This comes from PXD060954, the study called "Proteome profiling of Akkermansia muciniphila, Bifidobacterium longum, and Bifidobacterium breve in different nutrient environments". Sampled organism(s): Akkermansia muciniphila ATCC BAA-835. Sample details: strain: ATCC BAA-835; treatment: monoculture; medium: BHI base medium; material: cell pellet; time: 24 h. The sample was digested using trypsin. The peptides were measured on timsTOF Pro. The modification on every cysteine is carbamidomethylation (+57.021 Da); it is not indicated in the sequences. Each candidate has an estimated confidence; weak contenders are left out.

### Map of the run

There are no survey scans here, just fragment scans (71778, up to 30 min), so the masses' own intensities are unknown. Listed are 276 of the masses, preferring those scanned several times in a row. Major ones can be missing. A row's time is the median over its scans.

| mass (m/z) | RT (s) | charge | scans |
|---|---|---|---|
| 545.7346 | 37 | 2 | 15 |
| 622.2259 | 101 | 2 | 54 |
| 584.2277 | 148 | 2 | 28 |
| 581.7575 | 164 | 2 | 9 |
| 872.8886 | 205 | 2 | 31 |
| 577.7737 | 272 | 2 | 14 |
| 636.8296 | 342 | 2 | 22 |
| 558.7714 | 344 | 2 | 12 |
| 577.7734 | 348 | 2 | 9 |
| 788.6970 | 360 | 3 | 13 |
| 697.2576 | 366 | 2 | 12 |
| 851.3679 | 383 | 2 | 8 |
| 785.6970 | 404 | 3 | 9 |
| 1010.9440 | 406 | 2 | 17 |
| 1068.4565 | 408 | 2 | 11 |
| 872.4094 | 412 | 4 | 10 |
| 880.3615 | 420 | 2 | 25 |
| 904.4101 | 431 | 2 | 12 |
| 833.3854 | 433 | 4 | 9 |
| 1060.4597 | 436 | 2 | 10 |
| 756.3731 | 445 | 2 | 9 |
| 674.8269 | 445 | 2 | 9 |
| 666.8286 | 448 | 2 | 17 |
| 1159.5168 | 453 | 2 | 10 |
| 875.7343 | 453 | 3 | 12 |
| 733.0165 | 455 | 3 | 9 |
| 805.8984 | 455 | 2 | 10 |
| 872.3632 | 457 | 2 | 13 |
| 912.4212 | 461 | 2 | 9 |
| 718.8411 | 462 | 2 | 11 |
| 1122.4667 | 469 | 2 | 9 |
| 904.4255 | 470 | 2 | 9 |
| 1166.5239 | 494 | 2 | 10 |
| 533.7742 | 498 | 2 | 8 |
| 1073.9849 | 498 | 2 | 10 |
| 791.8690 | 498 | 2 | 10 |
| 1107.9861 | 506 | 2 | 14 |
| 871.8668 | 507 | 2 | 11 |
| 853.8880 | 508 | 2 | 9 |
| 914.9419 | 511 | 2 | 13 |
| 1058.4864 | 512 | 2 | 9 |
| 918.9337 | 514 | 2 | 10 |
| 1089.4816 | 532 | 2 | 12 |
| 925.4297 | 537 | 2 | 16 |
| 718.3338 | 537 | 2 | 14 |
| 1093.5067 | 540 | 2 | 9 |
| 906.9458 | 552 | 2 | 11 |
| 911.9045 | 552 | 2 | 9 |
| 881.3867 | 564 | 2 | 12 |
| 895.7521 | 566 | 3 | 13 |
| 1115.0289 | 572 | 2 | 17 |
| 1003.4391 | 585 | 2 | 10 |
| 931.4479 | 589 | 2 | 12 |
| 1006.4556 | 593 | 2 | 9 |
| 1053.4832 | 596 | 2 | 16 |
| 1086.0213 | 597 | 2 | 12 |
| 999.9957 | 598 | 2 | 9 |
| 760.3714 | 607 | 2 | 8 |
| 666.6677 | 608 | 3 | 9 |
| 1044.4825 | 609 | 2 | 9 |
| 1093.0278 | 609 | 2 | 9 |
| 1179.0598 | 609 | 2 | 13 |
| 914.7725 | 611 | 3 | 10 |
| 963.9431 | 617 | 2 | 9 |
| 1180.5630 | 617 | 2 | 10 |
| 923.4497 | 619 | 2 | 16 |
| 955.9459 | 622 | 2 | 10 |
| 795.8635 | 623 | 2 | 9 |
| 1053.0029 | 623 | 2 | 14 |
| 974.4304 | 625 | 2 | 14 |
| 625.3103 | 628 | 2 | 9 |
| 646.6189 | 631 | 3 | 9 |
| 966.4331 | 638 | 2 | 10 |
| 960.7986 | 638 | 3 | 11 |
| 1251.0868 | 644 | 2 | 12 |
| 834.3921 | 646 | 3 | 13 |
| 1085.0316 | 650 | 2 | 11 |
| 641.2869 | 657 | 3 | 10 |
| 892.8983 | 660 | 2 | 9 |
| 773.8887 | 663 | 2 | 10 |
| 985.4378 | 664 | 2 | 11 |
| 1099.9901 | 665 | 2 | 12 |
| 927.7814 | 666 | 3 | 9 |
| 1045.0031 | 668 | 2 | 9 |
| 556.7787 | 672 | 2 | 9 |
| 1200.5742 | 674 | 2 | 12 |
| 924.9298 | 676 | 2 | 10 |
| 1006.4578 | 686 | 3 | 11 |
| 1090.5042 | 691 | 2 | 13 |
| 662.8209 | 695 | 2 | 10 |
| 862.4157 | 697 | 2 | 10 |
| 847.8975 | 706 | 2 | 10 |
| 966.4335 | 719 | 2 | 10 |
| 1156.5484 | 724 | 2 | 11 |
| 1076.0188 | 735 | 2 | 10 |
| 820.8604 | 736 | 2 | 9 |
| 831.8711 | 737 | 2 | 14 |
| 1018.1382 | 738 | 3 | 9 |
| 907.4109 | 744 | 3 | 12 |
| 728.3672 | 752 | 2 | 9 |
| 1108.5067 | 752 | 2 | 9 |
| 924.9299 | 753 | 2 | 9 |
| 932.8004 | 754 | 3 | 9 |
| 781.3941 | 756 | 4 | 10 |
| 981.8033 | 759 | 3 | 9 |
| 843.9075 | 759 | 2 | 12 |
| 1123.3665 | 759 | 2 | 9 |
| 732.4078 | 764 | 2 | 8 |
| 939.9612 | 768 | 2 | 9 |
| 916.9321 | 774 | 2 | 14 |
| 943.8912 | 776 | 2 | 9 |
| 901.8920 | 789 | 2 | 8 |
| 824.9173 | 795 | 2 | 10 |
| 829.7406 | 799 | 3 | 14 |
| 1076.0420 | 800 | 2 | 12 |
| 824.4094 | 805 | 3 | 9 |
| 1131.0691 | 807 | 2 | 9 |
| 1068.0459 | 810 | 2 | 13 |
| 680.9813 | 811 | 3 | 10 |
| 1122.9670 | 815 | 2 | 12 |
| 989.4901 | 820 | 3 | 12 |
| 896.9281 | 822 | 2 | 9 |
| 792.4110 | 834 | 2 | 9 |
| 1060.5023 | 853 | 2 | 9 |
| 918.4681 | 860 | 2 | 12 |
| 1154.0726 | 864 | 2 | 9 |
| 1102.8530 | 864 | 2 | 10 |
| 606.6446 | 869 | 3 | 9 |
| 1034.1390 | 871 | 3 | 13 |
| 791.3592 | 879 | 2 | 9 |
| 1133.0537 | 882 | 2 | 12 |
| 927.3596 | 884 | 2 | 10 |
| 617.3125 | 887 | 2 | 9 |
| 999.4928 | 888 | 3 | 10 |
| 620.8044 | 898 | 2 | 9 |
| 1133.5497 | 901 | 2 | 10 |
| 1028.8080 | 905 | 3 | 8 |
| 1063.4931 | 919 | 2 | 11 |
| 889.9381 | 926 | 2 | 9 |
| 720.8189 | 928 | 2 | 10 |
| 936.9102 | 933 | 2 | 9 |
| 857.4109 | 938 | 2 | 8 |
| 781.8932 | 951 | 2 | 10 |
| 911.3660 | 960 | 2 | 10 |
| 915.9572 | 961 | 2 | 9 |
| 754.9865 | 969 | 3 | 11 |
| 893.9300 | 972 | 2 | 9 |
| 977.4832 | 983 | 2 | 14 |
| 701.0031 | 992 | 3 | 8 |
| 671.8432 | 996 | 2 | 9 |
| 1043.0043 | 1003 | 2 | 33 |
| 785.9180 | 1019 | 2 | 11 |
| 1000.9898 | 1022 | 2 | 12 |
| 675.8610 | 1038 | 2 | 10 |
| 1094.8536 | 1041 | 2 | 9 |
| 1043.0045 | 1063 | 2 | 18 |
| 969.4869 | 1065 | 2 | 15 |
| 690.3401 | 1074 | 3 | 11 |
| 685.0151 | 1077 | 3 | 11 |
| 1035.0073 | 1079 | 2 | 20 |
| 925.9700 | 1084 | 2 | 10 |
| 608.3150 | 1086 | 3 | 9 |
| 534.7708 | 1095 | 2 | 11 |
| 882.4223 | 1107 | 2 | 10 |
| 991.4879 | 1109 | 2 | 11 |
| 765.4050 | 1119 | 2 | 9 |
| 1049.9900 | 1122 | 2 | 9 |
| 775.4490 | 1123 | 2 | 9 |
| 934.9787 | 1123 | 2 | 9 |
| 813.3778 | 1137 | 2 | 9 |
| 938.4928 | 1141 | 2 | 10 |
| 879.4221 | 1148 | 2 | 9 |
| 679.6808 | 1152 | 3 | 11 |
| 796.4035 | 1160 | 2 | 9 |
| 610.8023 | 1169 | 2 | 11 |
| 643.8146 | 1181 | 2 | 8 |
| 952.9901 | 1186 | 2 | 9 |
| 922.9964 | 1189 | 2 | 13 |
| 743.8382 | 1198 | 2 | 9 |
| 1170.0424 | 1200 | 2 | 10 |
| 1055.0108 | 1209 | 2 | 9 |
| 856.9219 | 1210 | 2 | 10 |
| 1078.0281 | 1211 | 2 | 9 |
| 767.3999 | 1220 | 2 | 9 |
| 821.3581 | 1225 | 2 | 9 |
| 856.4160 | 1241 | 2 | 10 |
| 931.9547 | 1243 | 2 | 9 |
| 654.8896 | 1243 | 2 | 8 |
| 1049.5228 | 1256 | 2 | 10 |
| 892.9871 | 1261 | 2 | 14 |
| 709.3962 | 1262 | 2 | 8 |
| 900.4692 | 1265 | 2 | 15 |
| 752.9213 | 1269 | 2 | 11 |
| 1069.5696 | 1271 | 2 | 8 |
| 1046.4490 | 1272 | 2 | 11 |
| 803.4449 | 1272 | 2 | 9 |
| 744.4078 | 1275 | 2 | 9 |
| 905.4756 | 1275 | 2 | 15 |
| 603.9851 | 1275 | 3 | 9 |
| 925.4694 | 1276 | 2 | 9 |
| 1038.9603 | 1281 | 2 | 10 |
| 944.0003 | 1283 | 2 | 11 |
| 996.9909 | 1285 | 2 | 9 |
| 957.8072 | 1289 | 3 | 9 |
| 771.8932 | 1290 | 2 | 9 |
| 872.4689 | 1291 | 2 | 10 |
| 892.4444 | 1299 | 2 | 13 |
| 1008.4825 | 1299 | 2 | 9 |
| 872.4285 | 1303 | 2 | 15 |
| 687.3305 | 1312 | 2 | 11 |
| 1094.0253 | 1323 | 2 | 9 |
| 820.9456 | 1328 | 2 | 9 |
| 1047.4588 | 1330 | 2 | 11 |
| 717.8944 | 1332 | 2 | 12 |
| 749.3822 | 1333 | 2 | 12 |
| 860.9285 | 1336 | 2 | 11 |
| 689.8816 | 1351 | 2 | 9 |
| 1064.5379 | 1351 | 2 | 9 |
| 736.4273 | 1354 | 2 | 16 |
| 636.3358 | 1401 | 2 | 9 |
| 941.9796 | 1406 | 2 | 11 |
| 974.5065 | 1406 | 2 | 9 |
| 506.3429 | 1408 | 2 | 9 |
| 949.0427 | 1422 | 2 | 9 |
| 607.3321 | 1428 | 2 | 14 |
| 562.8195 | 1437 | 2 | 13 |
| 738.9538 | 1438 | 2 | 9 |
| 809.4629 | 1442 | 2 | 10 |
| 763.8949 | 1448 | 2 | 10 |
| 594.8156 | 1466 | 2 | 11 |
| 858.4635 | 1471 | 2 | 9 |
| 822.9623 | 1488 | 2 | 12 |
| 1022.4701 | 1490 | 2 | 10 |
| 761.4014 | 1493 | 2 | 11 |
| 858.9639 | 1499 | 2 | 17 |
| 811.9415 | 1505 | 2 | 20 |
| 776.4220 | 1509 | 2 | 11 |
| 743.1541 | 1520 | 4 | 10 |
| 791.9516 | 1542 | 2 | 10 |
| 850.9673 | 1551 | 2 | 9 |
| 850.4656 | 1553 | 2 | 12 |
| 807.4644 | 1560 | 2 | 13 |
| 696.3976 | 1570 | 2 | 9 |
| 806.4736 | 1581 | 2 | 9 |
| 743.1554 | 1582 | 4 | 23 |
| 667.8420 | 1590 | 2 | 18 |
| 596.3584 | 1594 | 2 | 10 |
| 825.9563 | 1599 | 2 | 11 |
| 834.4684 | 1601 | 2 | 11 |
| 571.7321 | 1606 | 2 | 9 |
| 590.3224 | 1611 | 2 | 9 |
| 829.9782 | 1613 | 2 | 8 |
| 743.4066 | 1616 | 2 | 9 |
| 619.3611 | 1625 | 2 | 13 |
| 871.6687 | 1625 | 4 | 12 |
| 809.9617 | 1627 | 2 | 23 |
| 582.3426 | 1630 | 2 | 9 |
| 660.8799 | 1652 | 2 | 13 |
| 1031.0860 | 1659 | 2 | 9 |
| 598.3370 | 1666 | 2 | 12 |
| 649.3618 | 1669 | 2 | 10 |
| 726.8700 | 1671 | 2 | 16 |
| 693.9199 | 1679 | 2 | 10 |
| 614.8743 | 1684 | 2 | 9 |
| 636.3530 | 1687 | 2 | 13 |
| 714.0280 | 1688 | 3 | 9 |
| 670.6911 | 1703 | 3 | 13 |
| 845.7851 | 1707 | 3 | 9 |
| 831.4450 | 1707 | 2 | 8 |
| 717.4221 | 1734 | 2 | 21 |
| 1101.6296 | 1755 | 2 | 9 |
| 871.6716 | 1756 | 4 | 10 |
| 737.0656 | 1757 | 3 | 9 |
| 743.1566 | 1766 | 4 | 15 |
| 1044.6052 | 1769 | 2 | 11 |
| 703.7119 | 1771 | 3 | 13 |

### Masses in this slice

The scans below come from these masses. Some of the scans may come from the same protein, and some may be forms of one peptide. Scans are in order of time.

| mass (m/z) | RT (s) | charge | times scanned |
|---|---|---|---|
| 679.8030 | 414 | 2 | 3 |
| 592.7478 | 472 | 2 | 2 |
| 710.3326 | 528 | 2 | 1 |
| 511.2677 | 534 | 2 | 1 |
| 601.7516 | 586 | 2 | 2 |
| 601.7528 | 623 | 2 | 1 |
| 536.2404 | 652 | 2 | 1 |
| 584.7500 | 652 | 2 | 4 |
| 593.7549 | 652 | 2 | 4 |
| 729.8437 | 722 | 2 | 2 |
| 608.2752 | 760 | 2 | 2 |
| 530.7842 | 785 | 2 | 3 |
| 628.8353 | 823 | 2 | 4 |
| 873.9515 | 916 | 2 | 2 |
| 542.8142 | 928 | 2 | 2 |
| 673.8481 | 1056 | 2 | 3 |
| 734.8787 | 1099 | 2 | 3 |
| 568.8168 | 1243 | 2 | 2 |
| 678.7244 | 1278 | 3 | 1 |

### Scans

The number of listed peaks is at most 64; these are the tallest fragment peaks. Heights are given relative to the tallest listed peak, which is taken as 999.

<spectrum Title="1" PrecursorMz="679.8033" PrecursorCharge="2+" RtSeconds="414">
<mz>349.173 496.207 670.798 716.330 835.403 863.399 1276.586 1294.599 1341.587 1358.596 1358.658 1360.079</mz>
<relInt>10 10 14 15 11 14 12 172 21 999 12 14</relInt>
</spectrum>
Top hit: RDASTGQFM(+15.99)SDK (90%)
From: Uncharacterized protein (CXT95_01455, A0A2N8IXS5)
Peak assignments:
349.173 → y3
496.207 → y4
716.330 → b7
863.399 → b8
835.403 → a8
670.798 → prec-H2O^2+
1358.596 → prec

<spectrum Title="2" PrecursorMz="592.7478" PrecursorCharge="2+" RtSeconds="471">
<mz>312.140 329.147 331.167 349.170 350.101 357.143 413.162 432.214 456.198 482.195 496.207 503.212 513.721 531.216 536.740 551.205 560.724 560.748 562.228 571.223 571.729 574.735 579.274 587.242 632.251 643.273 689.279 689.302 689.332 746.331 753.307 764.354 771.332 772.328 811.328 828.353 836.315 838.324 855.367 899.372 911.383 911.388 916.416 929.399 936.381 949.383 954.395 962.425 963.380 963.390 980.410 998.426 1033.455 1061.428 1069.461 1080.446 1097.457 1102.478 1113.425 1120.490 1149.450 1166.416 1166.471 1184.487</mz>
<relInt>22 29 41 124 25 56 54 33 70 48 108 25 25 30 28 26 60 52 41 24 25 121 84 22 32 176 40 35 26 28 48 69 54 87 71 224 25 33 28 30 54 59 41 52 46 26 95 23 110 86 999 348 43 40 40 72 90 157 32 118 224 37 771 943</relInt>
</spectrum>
Compared with scan 1, this peptide measures about 174.11 Da lighter. Shared peaks include that scan's y3 and y4. Shifted by that mass: that scan's b8 to 689.279 (b7 here).
Top hit: DAST(-18.01)GQFM(+15.99)SDK (50%); else DAS(-18.01)TGQFM(+15.99)SDK (35%)
The fragments leave the site open.
From: Uncharacterized protein (CXT95_01455, A0A2N8IXS5)
Peak assignments, taking the likeliest candidate:
349.170 → y3
496.207 → y4
643.273 → y5
771.332 → y6
828.353 → y7
911.388 → y8
456.198 → y8^2+
998.426 → y9
1069.461 → y10
357.143 → b4
689.279 → b7
836.315 → b8
579.274 → y5-CH4SO
764.354 → y7-CH4SO
811.328 → y7-NH3
980.410 → y9-H2O
772.328 → b8-CH4SO
329.147 → a4
560.748 → prec-CH4SO^2+
1184.487 → prec
350.101 → int(M(+15.99)SD)

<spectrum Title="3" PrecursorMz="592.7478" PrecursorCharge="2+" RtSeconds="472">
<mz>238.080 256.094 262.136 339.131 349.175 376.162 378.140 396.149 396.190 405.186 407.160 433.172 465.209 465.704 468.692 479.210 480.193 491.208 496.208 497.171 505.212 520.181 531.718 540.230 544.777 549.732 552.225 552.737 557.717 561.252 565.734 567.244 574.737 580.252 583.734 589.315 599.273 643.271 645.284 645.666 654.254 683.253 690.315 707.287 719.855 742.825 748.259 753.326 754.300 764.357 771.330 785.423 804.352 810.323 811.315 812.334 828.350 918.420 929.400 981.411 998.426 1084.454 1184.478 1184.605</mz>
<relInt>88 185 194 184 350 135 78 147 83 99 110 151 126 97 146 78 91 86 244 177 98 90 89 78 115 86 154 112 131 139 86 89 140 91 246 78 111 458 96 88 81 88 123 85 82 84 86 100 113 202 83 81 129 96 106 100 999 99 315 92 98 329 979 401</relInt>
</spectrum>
Top hit: DAS(-18.01)TGQFM(+15.99)SDK (60%); else D(-18.01)ASTGQFM(+15.99)SDK (25%)
The fragments leave the site open.
From: Uncharacterized protein (CXT95_01455, A0A2N8IXS5)
Peak assignments, taking the likeliest candidate:
262.136 → y2
349.175 → y3
496.208 → y4
643.271 → y5
771.330 → y6
828.350 → y7
929.400 → y8
465.209 → y8^2+
998.426 → y9
256.094 → b3
753.326 → y6-H2O
754.300 → y6-NH3
764.357 → y7-CH4SO
811.315 → y7-NH3
981.411 → y9-NH3
491.208 → y9-NH3^2+
238.080 → b3-H2O
339.131 → b4-H2O
396.149 → b5-H2O
583.734 → prec-H2O^2+
480.193 → int(GQFM(+15.99))
497.171 → int(FM(+15.99)SD)

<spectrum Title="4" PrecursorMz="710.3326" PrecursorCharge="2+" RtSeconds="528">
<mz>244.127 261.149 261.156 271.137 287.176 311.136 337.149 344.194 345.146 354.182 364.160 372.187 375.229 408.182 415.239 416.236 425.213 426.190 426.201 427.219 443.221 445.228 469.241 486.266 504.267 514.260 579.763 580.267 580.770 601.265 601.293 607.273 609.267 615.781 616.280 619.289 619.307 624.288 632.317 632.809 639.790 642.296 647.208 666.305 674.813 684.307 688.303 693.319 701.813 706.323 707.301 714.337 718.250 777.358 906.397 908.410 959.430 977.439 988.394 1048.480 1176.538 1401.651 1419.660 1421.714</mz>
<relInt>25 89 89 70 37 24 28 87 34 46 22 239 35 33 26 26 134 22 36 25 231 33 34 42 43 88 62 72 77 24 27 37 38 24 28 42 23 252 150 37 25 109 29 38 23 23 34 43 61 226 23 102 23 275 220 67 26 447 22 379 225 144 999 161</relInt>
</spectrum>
Top hit: ATAQAAEASDEDLK (99%)
From: PpiC-type peptidyl-prolyl cis-trans isomerase (Amuc_0167, B2ULW7)
Peak assignments:
375.229 → y3
504.267 → y4
619.289 → y5
706.323 → y6
777.358 → y7
906.397 → y8
977.439 → y9
1048.480 → y10
1176.538 → y11
624.288 → y12^2+
674.813 → y13^2+
244.127 → b3
372.187 → b4
443.221 → b5
514.260 → b6
714.337 → b8
688.303 → y6-H2O
959.430 → y9-H2O
579.763 → y11-H2O^2+
580.267 → y11-NH3^2+
615.781 → y12-NH3^2+
666.305 → y13-NH3^2+
354.182 → b4-H2O
425.213 → b5-H2O
426.201 → b5-NH3
344.194 → a4
486.266 → a6
701.813 → prec-NH3^2+
1419.660 → prec
271.137 → int(AQA)
580.770 → y11-NH3^2+ M+1
616.280 → y12-NH3^2+ M+1

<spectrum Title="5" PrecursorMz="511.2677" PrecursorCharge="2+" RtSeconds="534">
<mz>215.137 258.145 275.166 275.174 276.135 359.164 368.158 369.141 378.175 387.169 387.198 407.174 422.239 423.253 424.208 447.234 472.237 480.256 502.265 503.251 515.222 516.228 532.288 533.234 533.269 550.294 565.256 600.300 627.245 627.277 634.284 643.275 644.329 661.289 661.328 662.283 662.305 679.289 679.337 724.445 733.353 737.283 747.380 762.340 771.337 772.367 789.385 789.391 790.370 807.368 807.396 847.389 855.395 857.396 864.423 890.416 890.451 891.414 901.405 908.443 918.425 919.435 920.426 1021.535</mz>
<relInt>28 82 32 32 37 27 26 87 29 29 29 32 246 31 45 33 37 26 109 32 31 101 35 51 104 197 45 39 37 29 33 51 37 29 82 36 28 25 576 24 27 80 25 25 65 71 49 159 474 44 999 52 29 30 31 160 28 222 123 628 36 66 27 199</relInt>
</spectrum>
Top hit: LTQEQFQK (99%)
From: PpiC-type peptidyl-prolyl cis-trans isomerase (Amuc_0167, B2ULW7)
Peak assignments:
275.174 → y2
422.239 → y3
550.294 → y4
679.337 → y5
807.396 → y6
908.443 → y7
215.137 → b2
472.237 → b4
600.300 → b5
258.145 → y2-NH3
532.288 → y4-H2O
533.269 → y4-NH3
661.328 → y5-H2O
662.305 → y5-NH3
789.391 → y6-H2O
790.370 → y6-NH3
891.414 → y7-NH3
502.265 → prec-H2O^2+
276.135 → int(QF)
533.234 → int(QEQF)

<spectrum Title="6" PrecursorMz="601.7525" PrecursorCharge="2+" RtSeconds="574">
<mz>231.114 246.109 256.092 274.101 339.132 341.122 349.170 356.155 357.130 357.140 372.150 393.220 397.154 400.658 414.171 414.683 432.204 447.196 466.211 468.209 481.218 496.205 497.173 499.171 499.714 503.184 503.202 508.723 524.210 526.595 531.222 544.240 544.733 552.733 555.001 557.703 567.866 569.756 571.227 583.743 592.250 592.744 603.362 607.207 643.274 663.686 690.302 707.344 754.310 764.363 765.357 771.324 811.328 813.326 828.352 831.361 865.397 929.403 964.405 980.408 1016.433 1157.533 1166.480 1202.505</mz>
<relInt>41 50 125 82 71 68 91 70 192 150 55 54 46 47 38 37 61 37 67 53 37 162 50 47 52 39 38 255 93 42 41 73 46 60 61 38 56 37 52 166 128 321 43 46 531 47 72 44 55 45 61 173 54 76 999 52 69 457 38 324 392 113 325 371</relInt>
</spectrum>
Top hit: DASTGQFM(+15.99)SDK (99%)
From: Uncharacterized protein (CXT95_01455, A0A2N8IXS5)
Peak assignments:
349.170 → y3
496.205 → y4
643.274 → y5
771.324 → y6
828.352 → y7
414.683 → y7^2+
929.403 → y8
1016.433 → y9
508.723 → y9^2+
544.240 → y10^2+
274.101 → b3
754.310 → y6-NH3
811.328 → y7-NH3
865.397 → y8-CH4SO
499.714 → y9-H2O^2+
256.092 → b3-H2O
357.140 → b4-H2O
246.109 → a3
569.756 → prec-CH4SO^2+
592.744 → prec-H2O^2+
497.173 → int(FM(+15.99)SD)

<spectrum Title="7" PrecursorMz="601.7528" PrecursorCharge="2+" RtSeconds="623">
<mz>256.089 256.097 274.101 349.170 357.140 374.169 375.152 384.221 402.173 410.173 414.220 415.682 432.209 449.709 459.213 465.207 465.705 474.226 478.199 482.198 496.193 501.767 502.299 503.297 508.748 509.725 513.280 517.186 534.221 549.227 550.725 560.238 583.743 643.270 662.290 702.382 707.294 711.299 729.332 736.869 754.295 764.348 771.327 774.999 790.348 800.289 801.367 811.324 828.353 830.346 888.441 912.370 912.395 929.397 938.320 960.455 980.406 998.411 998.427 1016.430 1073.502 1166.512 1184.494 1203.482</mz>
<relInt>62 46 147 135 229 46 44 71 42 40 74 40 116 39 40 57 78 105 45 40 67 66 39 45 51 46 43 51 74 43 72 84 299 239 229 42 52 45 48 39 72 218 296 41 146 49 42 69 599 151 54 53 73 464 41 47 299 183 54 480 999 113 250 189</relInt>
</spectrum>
The same precursor as scan 6. Shared peaks include scan 6's b3, y3, y5, y6, y7, y8 and y9.
Top hit: DASTGQFM(+15.99)SDK (99%)
From: Uncharacterized protein (CXT95_01455, A0A2N8IXS5)
Peak assignments:
349.170 → y3
643.270 → y5
771.327 → y6
828.353 → y7
929.397 → y8
465.207 → y8^2+
1016.430 → y9
274.101 → b3
375.152 → b4
560.238 → b6
707.294 → b7
432.209 → y4-CH4SO
478.199 → y4-H2O
754.295 → y6-NH3
811.324 → y7-NH3
912.370 → y8-NH3
998.427 → y9-H2O
256.089 → b3-H2O
357.140 → b4-H2O

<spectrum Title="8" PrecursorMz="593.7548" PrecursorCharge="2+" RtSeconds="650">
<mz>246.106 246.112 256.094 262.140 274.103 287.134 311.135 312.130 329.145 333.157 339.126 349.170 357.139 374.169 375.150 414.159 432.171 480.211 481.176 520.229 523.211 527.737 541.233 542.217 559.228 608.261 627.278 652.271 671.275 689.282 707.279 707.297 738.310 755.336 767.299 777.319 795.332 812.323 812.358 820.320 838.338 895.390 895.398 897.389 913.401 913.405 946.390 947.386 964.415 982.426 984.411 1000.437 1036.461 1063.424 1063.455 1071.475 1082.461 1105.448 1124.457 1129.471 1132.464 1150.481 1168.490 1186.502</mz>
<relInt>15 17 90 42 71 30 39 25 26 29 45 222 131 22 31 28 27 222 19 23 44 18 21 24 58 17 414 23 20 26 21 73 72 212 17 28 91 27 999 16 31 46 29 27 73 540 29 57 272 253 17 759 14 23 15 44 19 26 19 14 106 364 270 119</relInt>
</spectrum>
Against scan 6, the neutral mass is about 16.00 Da lighter. The peaks in common include scan 6's b3 and y3. Shifted by that mass: that scan's y4 to 480.211, y5 to 627.278, y6 to 755.336, y7 to 812.358, y8 to 913.405.
Top hit: DASTGQFMSDK (99%)
From: Uncharacterized protein (CXT95_01455, A0A2N8IXS5)
Peak assignments:
262.140 → y2
349.170 → y3
480.211 → y4
627.278 → y5
755.336 → y6
812.358 → y7
913.405 → y8
1000.437 → y9
1071.475 → y10
274.103 → b3
375.150 → b4
432.171 → b5
707.297 → b7
838.338 → b8
738.310 → y6-NH3
795.332 → y7-NH3
895.398 → y8-H2O
982.426 → y9-H2O
256.094 → b3-H2O
357.139 → b4-H2O
414.159 → b5-H2O
542.217 → b6-H2O
689.282 → b7-H2O
820.320 → b8-H2O
246.106 → a3
1186.502 → prec
287.134 → int(TGQ)
333.157 → int(GQF)
374.169 → int(STGQ)
481.176 → int(FMSD)

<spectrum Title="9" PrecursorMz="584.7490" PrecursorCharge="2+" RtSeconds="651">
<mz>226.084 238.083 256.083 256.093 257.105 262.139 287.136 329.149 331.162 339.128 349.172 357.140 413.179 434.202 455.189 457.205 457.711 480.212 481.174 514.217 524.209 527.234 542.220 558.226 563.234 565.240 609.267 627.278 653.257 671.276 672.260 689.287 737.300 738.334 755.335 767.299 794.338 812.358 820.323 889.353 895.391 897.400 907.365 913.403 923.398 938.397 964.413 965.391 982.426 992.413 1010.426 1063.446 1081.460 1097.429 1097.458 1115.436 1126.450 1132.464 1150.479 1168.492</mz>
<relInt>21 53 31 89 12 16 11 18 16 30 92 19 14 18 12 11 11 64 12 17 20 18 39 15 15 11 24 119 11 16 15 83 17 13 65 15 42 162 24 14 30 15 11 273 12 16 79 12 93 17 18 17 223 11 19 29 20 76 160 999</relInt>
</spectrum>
Against scan 8, the neutral mass is about 18.01 Da lighter. The peaks in common include that scan's y2, y3, y4, y5, y6, y7 and y8. Moved by the same mass: that scan's b3 to 256.093, b4 to 357.140, b7 to 689.287, b8 to 820.323, y9 to 982.426.
Top hit: DAS(-18.01)TGQFMSDK (90%)
From: Uncharacterized protein (CXT95_01455, A0A2N8IXS5)
Peak assignments:
262.139 → y2
349.172 → y3
480.212 → y4
627.278 → y5
755.335 → y6
812.358 → y7
913.403 → y8
457.205 → y8^2+
982.426 → y9
527.234 → y10^2+
256.093 → b3
357.140 → b4
542.220 → b6
689.287 → b7
820.323 → b8
907.365 → b9
331.162 → y3-H2O
609.267 → y5-H2O
794.338 → y7-H2O
895.391 → y8-H2O
964.413 → y9-H2O
965.391 → y9-NH3
238.083 → b3-H2O
339.128 → b4-H2O
524.209 → b6-H2O
671.276 → b7-H2O
672.260 → b7-NH3
889.353 → b9-H2O
1168.492 → prec
287.136 → int(TGQ)
434.202 → int(TGQF)
481.174 → int(FMSD)
457.711 → y8^2+ M+1

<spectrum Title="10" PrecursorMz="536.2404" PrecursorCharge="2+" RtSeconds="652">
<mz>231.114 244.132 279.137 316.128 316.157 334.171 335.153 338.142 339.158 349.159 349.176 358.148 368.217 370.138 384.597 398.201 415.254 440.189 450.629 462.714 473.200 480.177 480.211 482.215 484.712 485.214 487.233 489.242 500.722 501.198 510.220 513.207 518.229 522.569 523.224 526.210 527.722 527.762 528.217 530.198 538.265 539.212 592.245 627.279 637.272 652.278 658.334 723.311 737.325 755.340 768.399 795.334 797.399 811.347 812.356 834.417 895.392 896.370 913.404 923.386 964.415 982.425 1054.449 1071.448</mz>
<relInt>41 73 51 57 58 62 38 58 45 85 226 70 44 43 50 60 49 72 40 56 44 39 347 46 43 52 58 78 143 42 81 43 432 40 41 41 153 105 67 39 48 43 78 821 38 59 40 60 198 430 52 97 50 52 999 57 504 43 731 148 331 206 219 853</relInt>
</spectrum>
Compared with scan 8, this peptide measures about 115.03 Da lighter. Recurring here: that scan's y3, y4, y5, y6, y7 and y8. Shifted by that mass: that scan's b8 to 723.311 (b7 here).
Top hit: ASTGQFMSDK (99%)
From: Uncharacterized protein (CXT95_01455, A0A2N8IXS5)
Peak assignments:
349.176 → y3
480.211 → y4
627.279 → y5
755.340 → y6
812.356 → y7
913.404 → y8
500.722 → y9^2+
723.311 → b7
244.132 → y2-H2O
737.325 → y6-H2O
795.334 → y7-NH3
895.392 → y8-H2O
896.370 → y8-NH3
982.425 → y9-H2O
527.722 → prec-NH3^2+

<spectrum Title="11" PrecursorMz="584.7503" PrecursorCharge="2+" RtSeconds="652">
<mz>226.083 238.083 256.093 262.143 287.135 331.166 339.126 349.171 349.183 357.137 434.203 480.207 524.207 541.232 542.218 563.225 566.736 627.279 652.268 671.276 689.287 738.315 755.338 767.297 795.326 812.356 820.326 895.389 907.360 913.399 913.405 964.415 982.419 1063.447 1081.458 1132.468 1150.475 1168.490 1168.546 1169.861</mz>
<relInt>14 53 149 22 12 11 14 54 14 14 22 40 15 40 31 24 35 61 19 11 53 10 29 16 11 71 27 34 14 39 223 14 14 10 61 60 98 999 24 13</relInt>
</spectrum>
The same precursor as scan 9 and at about the same time. The peaks in common include that scan's y2, y3, y4, y5, y6, y7, y8 and y9.
Top hit: DAS(-18.01)TGQFMSDK (85%); else anything else (15%)
From: Uncharacterized protein (CXT95_01455, A0A2N8IXS5)
Peak assignments:
262.143 → y2
349.171 → y3
480.207 → y4
627.279 → y5
755.338 → y6
812.356 → y7
913.405 → y8
982.419 → y9
256.093 → b3
357.137 → b4
542.218 → b6
689.287 → b7
820.326 → b8
907.360 → b9
738.315 → y6-NH3
795.326 → y7-NH3
895.389 → y8-H2O
964.415 → y9-H2O
238.083 → b3-H2O
339.126 → b4-H2O
524.207 → b6-H2O
671.276 → b7-H2O
1168.490 → prec
287.135 → int(TGQ)
434.203 → int(TGQF)

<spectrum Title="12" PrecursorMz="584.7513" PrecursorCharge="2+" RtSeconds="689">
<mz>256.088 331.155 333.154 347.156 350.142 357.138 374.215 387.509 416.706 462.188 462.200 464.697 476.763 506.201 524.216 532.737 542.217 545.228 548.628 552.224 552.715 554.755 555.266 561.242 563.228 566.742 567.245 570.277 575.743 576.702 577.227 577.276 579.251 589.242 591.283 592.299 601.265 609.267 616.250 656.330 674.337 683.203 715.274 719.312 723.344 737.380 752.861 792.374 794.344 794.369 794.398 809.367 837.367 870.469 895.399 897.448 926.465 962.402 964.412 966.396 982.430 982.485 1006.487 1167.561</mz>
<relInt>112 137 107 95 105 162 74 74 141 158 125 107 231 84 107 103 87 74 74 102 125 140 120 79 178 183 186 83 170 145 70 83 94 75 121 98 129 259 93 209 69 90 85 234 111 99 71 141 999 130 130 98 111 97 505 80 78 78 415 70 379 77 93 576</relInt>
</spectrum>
Compared with scan 8, the neutral mass is about 18.01 Da lighter. Moved by the same mass: that scan's y3 to 331.155, y4 to 462.200, y5 to 609.267, y7 to 794.344, y8 to 895.399.
Top hit: DASTGQFMS(-18.01)DK (50%); else DASTGQFMSD(-18.01)K (40%)
The fragments leave the site open.
From: Uncharacterized protein (CXT95_01455, A0A2N8IXS5)
Peak assignments, taking the likeliest candidate:
331.155 → y3
462.200 → y4
609.267 → y5
794.344 → y7
895.399 → y8
982.430 → y9
719.312 → y6-H2O
964.412 → y9-H2O
256.088 → b3-H2O
357.138 → b4-H2O
542.217 → b6-H2O
575.743 → prec-H2O^2+
333.154 → int(GQF)

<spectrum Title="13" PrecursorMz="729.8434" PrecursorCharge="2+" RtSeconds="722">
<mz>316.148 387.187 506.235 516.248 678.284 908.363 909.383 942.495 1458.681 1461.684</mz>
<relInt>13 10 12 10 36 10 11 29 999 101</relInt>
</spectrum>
Top hit: SRFDGDTEQYLK (90%)
From: PpiC-type peptidyl-prolyl cis-trans isomerase (Amuc_0167, B2ULW7)
Peak assignments:
506.235 → b4
678.284 → b6
908.363 → b8
1458.681 → prec

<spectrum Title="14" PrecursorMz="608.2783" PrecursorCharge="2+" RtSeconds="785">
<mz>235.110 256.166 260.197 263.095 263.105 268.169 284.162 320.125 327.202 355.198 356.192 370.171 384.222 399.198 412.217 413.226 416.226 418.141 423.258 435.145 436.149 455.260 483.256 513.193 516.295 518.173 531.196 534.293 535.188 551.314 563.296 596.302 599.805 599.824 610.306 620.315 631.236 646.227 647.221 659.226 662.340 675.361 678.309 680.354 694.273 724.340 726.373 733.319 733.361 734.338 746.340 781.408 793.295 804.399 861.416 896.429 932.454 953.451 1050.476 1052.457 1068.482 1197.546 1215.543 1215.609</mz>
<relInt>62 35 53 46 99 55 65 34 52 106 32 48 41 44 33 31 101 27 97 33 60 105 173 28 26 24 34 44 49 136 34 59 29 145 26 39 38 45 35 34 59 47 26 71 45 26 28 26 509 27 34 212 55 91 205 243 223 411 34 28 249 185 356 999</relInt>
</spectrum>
Top hit: FDGDTEQYLK (99%)
From: PpiC-type peptidyl-prolyl cis-trans isomerase (Amuc_0167, B2ULW7)
Peak assignments:
260.197 → y2
423.258 → y3
551.314 → y4
680.354 → y5
781.408 → y6
896.429 → y7
953.451 → y8
1068.482 → y9
263.105 → b2
320.125 → b3
435.145 → b4
793.295 → b7
534.293 → y4-NH3
662.340 → y5-H2O
1050.476 → y9-H2O
647.221 → b6-H2O
235.110 → a2
1215.543 → prec

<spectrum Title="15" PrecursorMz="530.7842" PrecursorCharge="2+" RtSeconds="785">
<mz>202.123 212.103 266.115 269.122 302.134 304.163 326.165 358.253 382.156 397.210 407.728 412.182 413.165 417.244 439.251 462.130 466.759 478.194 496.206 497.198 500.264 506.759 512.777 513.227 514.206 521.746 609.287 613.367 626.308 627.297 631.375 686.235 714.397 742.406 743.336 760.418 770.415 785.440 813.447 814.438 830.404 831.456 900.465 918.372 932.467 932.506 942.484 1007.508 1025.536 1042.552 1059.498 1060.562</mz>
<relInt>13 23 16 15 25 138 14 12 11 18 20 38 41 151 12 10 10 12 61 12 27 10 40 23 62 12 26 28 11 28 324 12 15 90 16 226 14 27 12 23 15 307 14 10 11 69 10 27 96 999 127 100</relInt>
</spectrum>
Top hit: QTAETLLER (99%)
From: PpiC-type peptidyl-prolyl cis-trans isomerase (Amuc_0167, B2ULW7)
Peak assignments:
304.163 → y2
417.244 → y3
631.375 → y5
760.418 → y6
831.456 → y7
932.506 → y8
466.759 → y8^2+
613.367 → y5-H2O
742.406 → y6-H2O
813.447 → y7-H2O
814.438 → y7-NH3
212.103 → b2-H2O
412.182 → b4-H2O
413.165 → b4-NH3
513.227 → b5-H2O
514.206 → b5-NH3
626.308 → b6-H2O
627.297 → b6-NH3
1060.562 → prec
302.134 → int(TAE)

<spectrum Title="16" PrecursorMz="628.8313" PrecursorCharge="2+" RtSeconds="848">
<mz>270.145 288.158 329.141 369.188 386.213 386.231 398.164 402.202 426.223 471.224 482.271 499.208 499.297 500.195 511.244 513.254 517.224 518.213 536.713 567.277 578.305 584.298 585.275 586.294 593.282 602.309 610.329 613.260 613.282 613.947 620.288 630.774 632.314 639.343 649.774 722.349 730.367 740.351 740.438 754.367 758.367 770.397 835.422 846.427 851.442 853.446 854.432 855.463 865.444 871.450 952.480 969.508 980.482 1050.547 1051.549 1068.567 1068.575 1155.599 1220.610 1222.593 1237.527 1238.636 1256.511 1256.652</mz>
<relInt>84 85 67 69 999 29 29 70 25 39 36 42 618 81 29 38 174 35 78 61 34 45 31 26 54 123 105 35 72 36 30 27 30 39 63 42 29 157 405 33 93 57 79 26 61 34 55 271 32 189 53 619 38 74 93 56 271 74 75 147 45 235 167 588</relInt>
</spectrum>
Top hit: TSVNDLQLPNR (99%)
From: PpiC-type peptidyl-prolyl cis-trans isomerase (Amuc_0167, B2ULW7)
Peak assignments:
386.213 → y3
499.297 → y4
740.438 → y6
855.463 → y7
969.508 → y8
1068.575 → y9
1155.599 → y10
578.305 → y10^2+
288.158 → b3
402.202 → b4
517.224 → b5
758.367 → b7
871.450 → b8
369.188 → y3-NH3
482.271 → y4-NH3
610.329 → y5-NH3
952.480 → y8-NH3
1051.549 → y9-NH3
270.145 → b3-H2O
499.208 → b5-H2O
500.195 → b5-NH3
613.282 → b6-NH3
740.351 → b7-H2O
853.446 → b8-H2O
854.432 → b8-NH3
730.367 → a7
1256.652 → prec

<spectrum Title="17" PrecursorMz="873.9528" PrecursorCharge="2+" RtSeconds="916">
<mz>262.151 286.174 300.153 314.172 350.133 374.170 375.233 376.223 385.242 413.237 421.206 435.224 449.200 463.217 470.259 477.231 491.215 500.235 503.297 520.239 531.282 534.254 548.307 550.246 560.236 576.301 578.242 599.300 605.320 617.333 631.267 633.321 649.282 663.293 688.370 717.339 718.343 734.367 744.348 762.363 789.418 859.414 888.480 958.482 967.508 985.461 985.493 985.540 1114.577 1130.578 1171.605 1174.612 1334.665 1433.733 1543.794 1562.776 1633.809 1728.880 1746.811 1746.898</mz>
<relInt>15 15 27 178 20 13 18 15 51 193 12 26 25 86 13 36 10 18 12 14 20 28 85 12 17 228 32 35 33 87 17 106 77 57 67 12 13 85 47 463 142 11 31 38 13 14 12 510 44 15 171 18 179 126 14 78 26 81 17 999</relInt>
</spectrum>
Top hit: IAEVYGEPVTANQLSR (99%)
From: PpiC-type peptidyl-prolyl cis-trans isomerase (Amuc_0167, B2ULW7)
Peak assignments:
262.151 → y2
375.233 → y3
503.297 → y4
617.333 → y5
688.370 → y6
789.418 → y7
888.480 → y8
985.540 → y9
1114.577 → y10
1171.605 → y11
1334.665 → y12
1433.733 → y13
1562.776 → y14
1633.809 → y15
314.172 → b3
413.237 → b4
576.301 → b5
633.321 → b6
762.363 → b7
859.414 → b8
958.482 → b9
1130.578 → b11
744.348 → b7-H2O
286.174 → a3
385.242 → a4
548.307 → a5
734.367 → a7
1746.898 → prec
300.153 → int(AEV)
350.133 → int(YGE)
449.200 → int(EVYG)
463.217 → int(AEVY)

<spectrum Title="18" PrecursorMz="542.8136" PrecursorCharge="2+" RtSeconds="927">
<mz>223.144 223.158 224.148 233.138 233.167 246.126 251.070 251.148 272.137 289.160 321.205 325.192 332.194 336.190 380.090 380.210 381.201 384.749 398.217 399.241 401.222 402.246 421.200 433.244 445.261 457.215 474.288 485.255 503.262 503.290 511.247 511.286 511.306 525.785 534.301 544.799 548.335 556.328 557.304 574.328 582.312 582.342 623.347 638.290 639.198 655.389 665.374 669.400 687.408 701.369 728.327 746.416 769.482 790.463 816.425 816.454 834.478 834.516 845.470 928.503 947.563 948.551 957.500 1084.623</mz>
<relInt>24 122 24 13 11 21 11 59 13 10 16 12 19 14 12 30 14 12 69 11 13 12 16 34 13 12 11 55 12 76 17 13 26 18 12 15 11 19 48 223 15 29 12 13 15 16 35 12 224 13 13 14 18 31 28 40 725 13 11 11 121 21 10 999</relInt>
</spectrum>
Top hit: HIFLATLNR (99%)
From: PpiC-type peptidyl-prolyl cis-trans isomerase (Amuc_0167, B2ULW7)
Peak assignments:
289.160 → y2
402.246 → y3
503.290 → y4
574.328 → y5
687.408 → y6
834.478 → y7
947.563 → y8
474.288 → y8^2+
251.148 → b2
398.217 → b3
511.306 → b4
582.342 → b5
272.137 → y2-NH3
556.328 → y5-H2O
557.304 → y5-NH3
669.400 → y6-H2O
233.138 → b2-H2O
380.210 → b3-H2O
665.374 → b6-H2O
223.158 → a2
534.301 → prec-NH3^2+
1084.623 → prec
332.194 → int(FLA)
433.244 → int(FLAT)

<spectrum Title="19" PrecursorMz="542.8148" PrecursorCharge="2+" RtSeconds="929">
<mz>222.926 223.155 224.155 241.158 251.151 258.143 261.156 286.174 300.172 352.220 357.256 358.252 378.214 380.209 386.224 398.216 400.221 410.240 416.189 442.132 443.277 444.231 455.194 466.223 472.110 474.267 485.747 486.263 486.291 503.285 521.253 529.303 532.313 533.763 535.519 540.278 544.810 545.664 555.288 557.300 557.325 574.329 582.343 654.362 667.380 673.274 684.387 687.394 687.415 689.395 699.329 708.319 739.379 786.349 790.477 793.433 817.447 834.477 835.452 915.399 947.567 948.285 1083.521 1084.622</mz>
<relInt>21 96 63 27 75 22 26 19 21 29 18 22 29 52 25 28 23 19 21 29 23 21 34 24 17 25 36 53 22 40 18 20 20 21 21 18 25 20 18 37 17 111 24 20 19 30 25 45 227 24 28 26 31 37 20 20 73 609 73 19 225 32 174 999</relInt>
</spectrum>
The same precursor as scan 18 and at about the same time. Recurring here: scan 18's b2, b3, b5, y4, y5, y6, y7 and y8.
Top hit: HIFLATLNR (99%)
From: PpiC-type peptidyl-prolyl cis-trans isomerase (Amuc_0167, B2ULW7)
Peak assignments:
503.285 → y4
574.329 → y5
687.415 → y6
834.477 → y7
947.567 → y8
251.151 → b2
398.216 → b3
582.343 → b5
486.263 → y4-NH3
557.300 → y5-NH3
817.447 → y7-NH3
380.209 → b3-H2O
223.155 → a2
1084.622 → prec
286.174 → int(LAT)
400.221 → int(ATLN)

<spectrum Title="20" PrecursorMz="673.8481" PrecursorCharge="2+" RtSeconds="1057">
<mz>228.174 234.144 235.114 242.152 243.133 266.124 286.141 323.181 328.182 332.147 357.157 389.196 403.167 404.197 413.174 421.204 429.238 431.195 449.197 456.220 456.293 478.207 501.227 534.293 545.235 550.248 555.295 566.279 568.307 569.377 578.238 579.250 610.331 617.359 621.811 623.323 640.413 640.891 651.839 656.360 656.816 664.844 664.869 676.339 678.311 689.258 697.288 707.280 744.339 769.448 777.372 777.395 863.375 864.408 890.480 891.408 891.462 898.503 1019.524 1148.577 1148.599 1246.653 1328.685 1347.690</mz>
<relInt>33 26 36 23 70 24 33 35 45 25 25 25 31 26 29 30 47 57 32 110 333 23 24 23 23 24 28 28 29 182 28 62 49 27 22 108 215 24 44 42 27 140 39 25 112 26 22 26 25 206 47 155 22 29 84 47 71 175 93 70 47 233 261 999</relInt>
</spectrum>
Top hit: TPSYEEALPALR (99%)
From: PpiC-type peptidyl-prolyl cis-trans isomerase (Amuc_0167, B2ULW7)
Peak assignments:
456.293 → y4
569.377 → y5
640.413 → y6
769.448 → y7
898.503 → y8
1148.599 → y10
623.323 → y11^2+
286.141 → b3
449.197 → b4
578.238 → b5
707.280 → b6
891.408 → b8
566.279 → y10-NH3^2+
431.195 → b4-H2O
421.204 → a4
550.248 → a5
664.844 → prec-H2O^2+

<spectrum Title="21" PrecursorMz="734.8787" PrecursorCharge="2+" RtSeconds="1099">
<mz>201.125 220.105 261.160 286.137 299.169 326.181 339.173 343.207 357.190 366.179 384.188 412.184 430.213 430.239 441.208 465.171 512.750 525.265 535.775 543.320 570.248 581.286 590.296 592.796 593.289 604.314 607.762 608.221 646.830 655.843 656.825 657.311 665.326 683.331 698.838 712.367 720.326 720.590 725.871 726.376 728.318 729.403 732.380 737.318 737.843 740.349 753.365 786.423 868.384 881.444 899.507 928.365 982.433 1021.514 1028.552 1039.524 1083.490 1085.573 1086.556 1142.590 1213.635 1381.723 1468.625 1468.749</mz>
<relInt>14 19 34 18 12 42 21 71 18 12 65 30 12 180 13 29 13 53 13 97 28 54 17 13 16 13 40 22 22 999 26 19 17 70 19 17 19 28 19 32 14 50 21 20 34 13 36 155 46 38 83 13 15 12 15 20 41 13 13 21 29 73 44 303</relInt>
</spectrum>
Top hit: SAPAGGELGWISPAR (99%)
From: PpiC-type peptidyl-prolyl cis-trans isomerase (Amuc_0167, B2ULW7)
Peak assignments:
343.207 → y3
430.239 → y4
543.320 → y5
729.403 → y6
786.423 → y7
899.507 → y8
1028.552 → y9
1085.573 → y10
1142.590 → y11
1213.635 → y12
655.843 → y13^2+
1381.723 → y14
384.188 → b5
441.208 → b6
570.248 → b7
683.331 → b8
740.349 → b9
1039.524 → b11
326.181 → y3-NH3
712.367 → y6-NH3
646.830 → y13-H2O^2+
366.179 → b5-H2O
665.326 → b8-H2O
1021.514 → b11-H2O
725.871 → prec-H2O^2+
726.376 → prec-NH3^2+
1468.749 → prec
357.190 → int(LGW)
412.184 → int(PAGGE)
525.265 → int(PAGGEL)

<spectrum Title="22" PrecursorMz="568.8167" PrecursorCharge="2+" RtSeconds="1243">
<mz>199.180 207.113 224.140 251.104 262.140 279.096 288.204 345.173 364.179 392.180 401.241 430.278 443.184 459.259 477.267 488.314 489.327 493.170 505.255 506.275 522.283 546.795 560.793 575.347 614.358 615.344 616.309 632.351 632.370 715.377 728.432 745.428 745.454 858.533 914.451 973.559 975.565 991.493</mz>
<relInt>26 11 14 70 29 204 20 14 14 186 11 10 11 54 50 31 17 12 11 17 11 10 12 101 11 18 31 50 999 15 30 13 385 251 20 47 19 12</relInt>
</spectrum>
Top hit: YDLIGSSLLR (99%)
From: PpiC-type peptidyl-prolyl cis-trans isomerase (Amuc_0167, B2ULW7)
Peak assignments:
288.204 → y2
488.314 → y4
575.347 → y5
632.370 → y6
745.454 → y7
858.533 → y8
973.559 → y9
279.096 → b2
392.180 → b3
614.358 → y6-H2O
615.344 → y6-NH3
728.432 → y7-NH3
251.104 → a2
364.179 → a3
345.173 → int(IGSS)
401.241 → int(SSLL)

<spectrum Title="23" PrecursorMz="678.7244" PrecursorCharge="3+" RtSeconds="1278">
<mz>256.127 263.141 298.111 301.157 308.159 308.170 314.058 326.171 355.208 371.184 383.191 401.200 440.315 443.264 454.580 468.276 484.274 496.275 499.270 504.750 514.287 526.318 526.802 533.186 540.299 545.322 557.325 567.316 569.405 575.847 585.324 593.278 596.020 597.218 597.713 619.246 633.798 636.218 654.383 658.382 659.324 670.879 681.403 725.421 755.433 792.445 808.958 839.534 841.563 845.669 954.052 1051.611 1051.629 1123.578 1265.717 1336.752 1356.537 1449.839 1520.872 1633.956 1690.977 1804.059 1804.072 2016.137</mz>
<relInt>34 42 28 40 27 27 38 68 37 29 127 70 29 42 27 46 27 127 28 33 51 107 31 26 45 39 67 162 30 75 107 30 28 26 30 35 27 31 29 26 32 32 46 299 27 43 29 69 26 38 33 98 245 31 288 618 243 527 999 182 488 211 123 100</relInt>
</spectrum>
Top hit: ETLGLALADVPDNRPVLLK (99%)
From: PpiC-type peptidyl-prolyl cis-trans isomerase (Amuc_0167, B2ULW7)
Peak assignments:
569.405 → y5
839.534 → y7
1051.629 → y9
526.318 → y9^2+
575.847 → y10^2+
1265.717 → y11
1336.752 → y12
1449.839 → y13
725.421 → y13^2+
1520.872 → y14
1633.956 → y15
1690.977 → y16
1804.072 → y17
401.200 → b4
514.287 → b5
585.324 → b6
808.958 → y15-NH3^2+
326.171 → b3-H2O
383.191 → b4-H2O
496.275 → b5-H2O
567.316 → b6-H2O
557.325 → a6

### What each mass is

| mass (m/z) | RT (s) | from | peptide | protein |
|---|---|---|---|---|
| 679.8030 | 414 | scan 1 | RDASTGQFM(+15.99)SDK | Uncharacterized protein (A0A2N8IXS5) |
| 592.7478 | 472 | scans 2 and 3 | DAS(-18.01)TGQFM(+15.99)SDK (site uncertain) | Uncharacterized protein (A0A2N8IXS5) |
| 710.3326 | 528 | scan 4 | ATAQAAEASDEDLK | PpiC-type peptidyl-prolyl cis-trans isomerase (B2ULW7) |
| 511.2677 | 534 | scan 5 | LTQEQFQK | PpiC-type peptidyl-prolyl cis-trans isomerase (B2ULW7) |
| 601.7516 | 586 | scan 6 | DASTGQFM(+15.99)SDK | Uncharacterized protein (A0A2N8IXS5) |
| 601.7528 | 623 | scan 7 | DASTGQFM(+15.99)SDK | Uncharacterized protein (A0A2N8IXS5) |
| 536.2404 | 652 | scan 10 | ASTGQFMSDK | Uncharacterized protein (A0A2N8IXS5) |
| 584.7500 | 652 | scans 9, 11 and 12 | DAS(-18.01)TGQFMSDK | Uncharacterized protein (A0A2N8IXS5) |
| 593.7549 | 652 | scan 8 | DASTGQFMSDK | Uncharacterized protein (A0A2N8IXS5) |
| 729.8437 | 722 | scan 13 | SRFDGDTEQYLK | PpiC-type peptidyl-prolyl cis-trans isomerase (B2ULW7) |
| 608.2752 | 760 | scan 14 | FDGDTEQYLK | PpiC-type peptidyl-prolyl cis-trans isomerase (B2ULW7) |
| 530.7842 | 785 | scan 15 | QTAETLLER | PpiC-type peptidyl-prolyl cis-trans isomerase (B2ULW7) |
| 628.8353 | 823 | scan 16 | TSVNDLQLPNR | PpiC-type peptidyl-prolyl cis-trans isomerase (B2ULW7) |
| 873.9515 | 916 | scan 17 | IAEVYGEPVTANQLSR | PpiC-type peptidyl-prolyl cis-trans isomerase (B2ULW7) |
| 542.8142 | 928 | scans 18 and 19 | HIFLATLNR | PpiC-type peptidyl-prolyl cis-trans isomerase (B2ULW7) |
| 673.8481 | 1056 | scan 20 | TPSYEEALPALR | PpiC-type peptidyl-prolyl cis-trans isomerase (B2ULW7) |
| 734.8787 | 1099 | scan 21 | SAPAGGELGWISPAR | PpiC-type peptidyl-prolyl cis-trans isomerase (B2ULW7) |
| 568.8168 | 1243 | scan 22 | YDLIGSSLLR | PpiC-type peptidyl-prolyl cis-trans isomerase (B2ULW7) |
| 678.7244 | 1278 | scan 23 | ETLGLALADVPDNRPVLLK | PpiC-type peptidyl-prolyl cis-trans isomerase (B2ULW7) |

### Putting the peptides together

- Scans 1, 2, 3, 6, 7, 8, 9, 10, 11 and 12: 3 peptides of Uncharacterized protein (CXT95_01455, A0A2N8IXS5). These scans cover residues 45-56 of its 64 residues.
- Scans 4, 5, 13, 14, 15, 16, 17, 18, 19, 20, 21, 22 and 23: 12 peptides of PpiC-type peptidyl-prolyl cis-trans isomerase (Amuc_0167, B2ULW7). These scans cover residues 54-69, 107-116, 119-129, 142-153, 160-167, 182-195, 215-223, 230-238, 258-272, 275-293 and 311-322 of its 357 residues.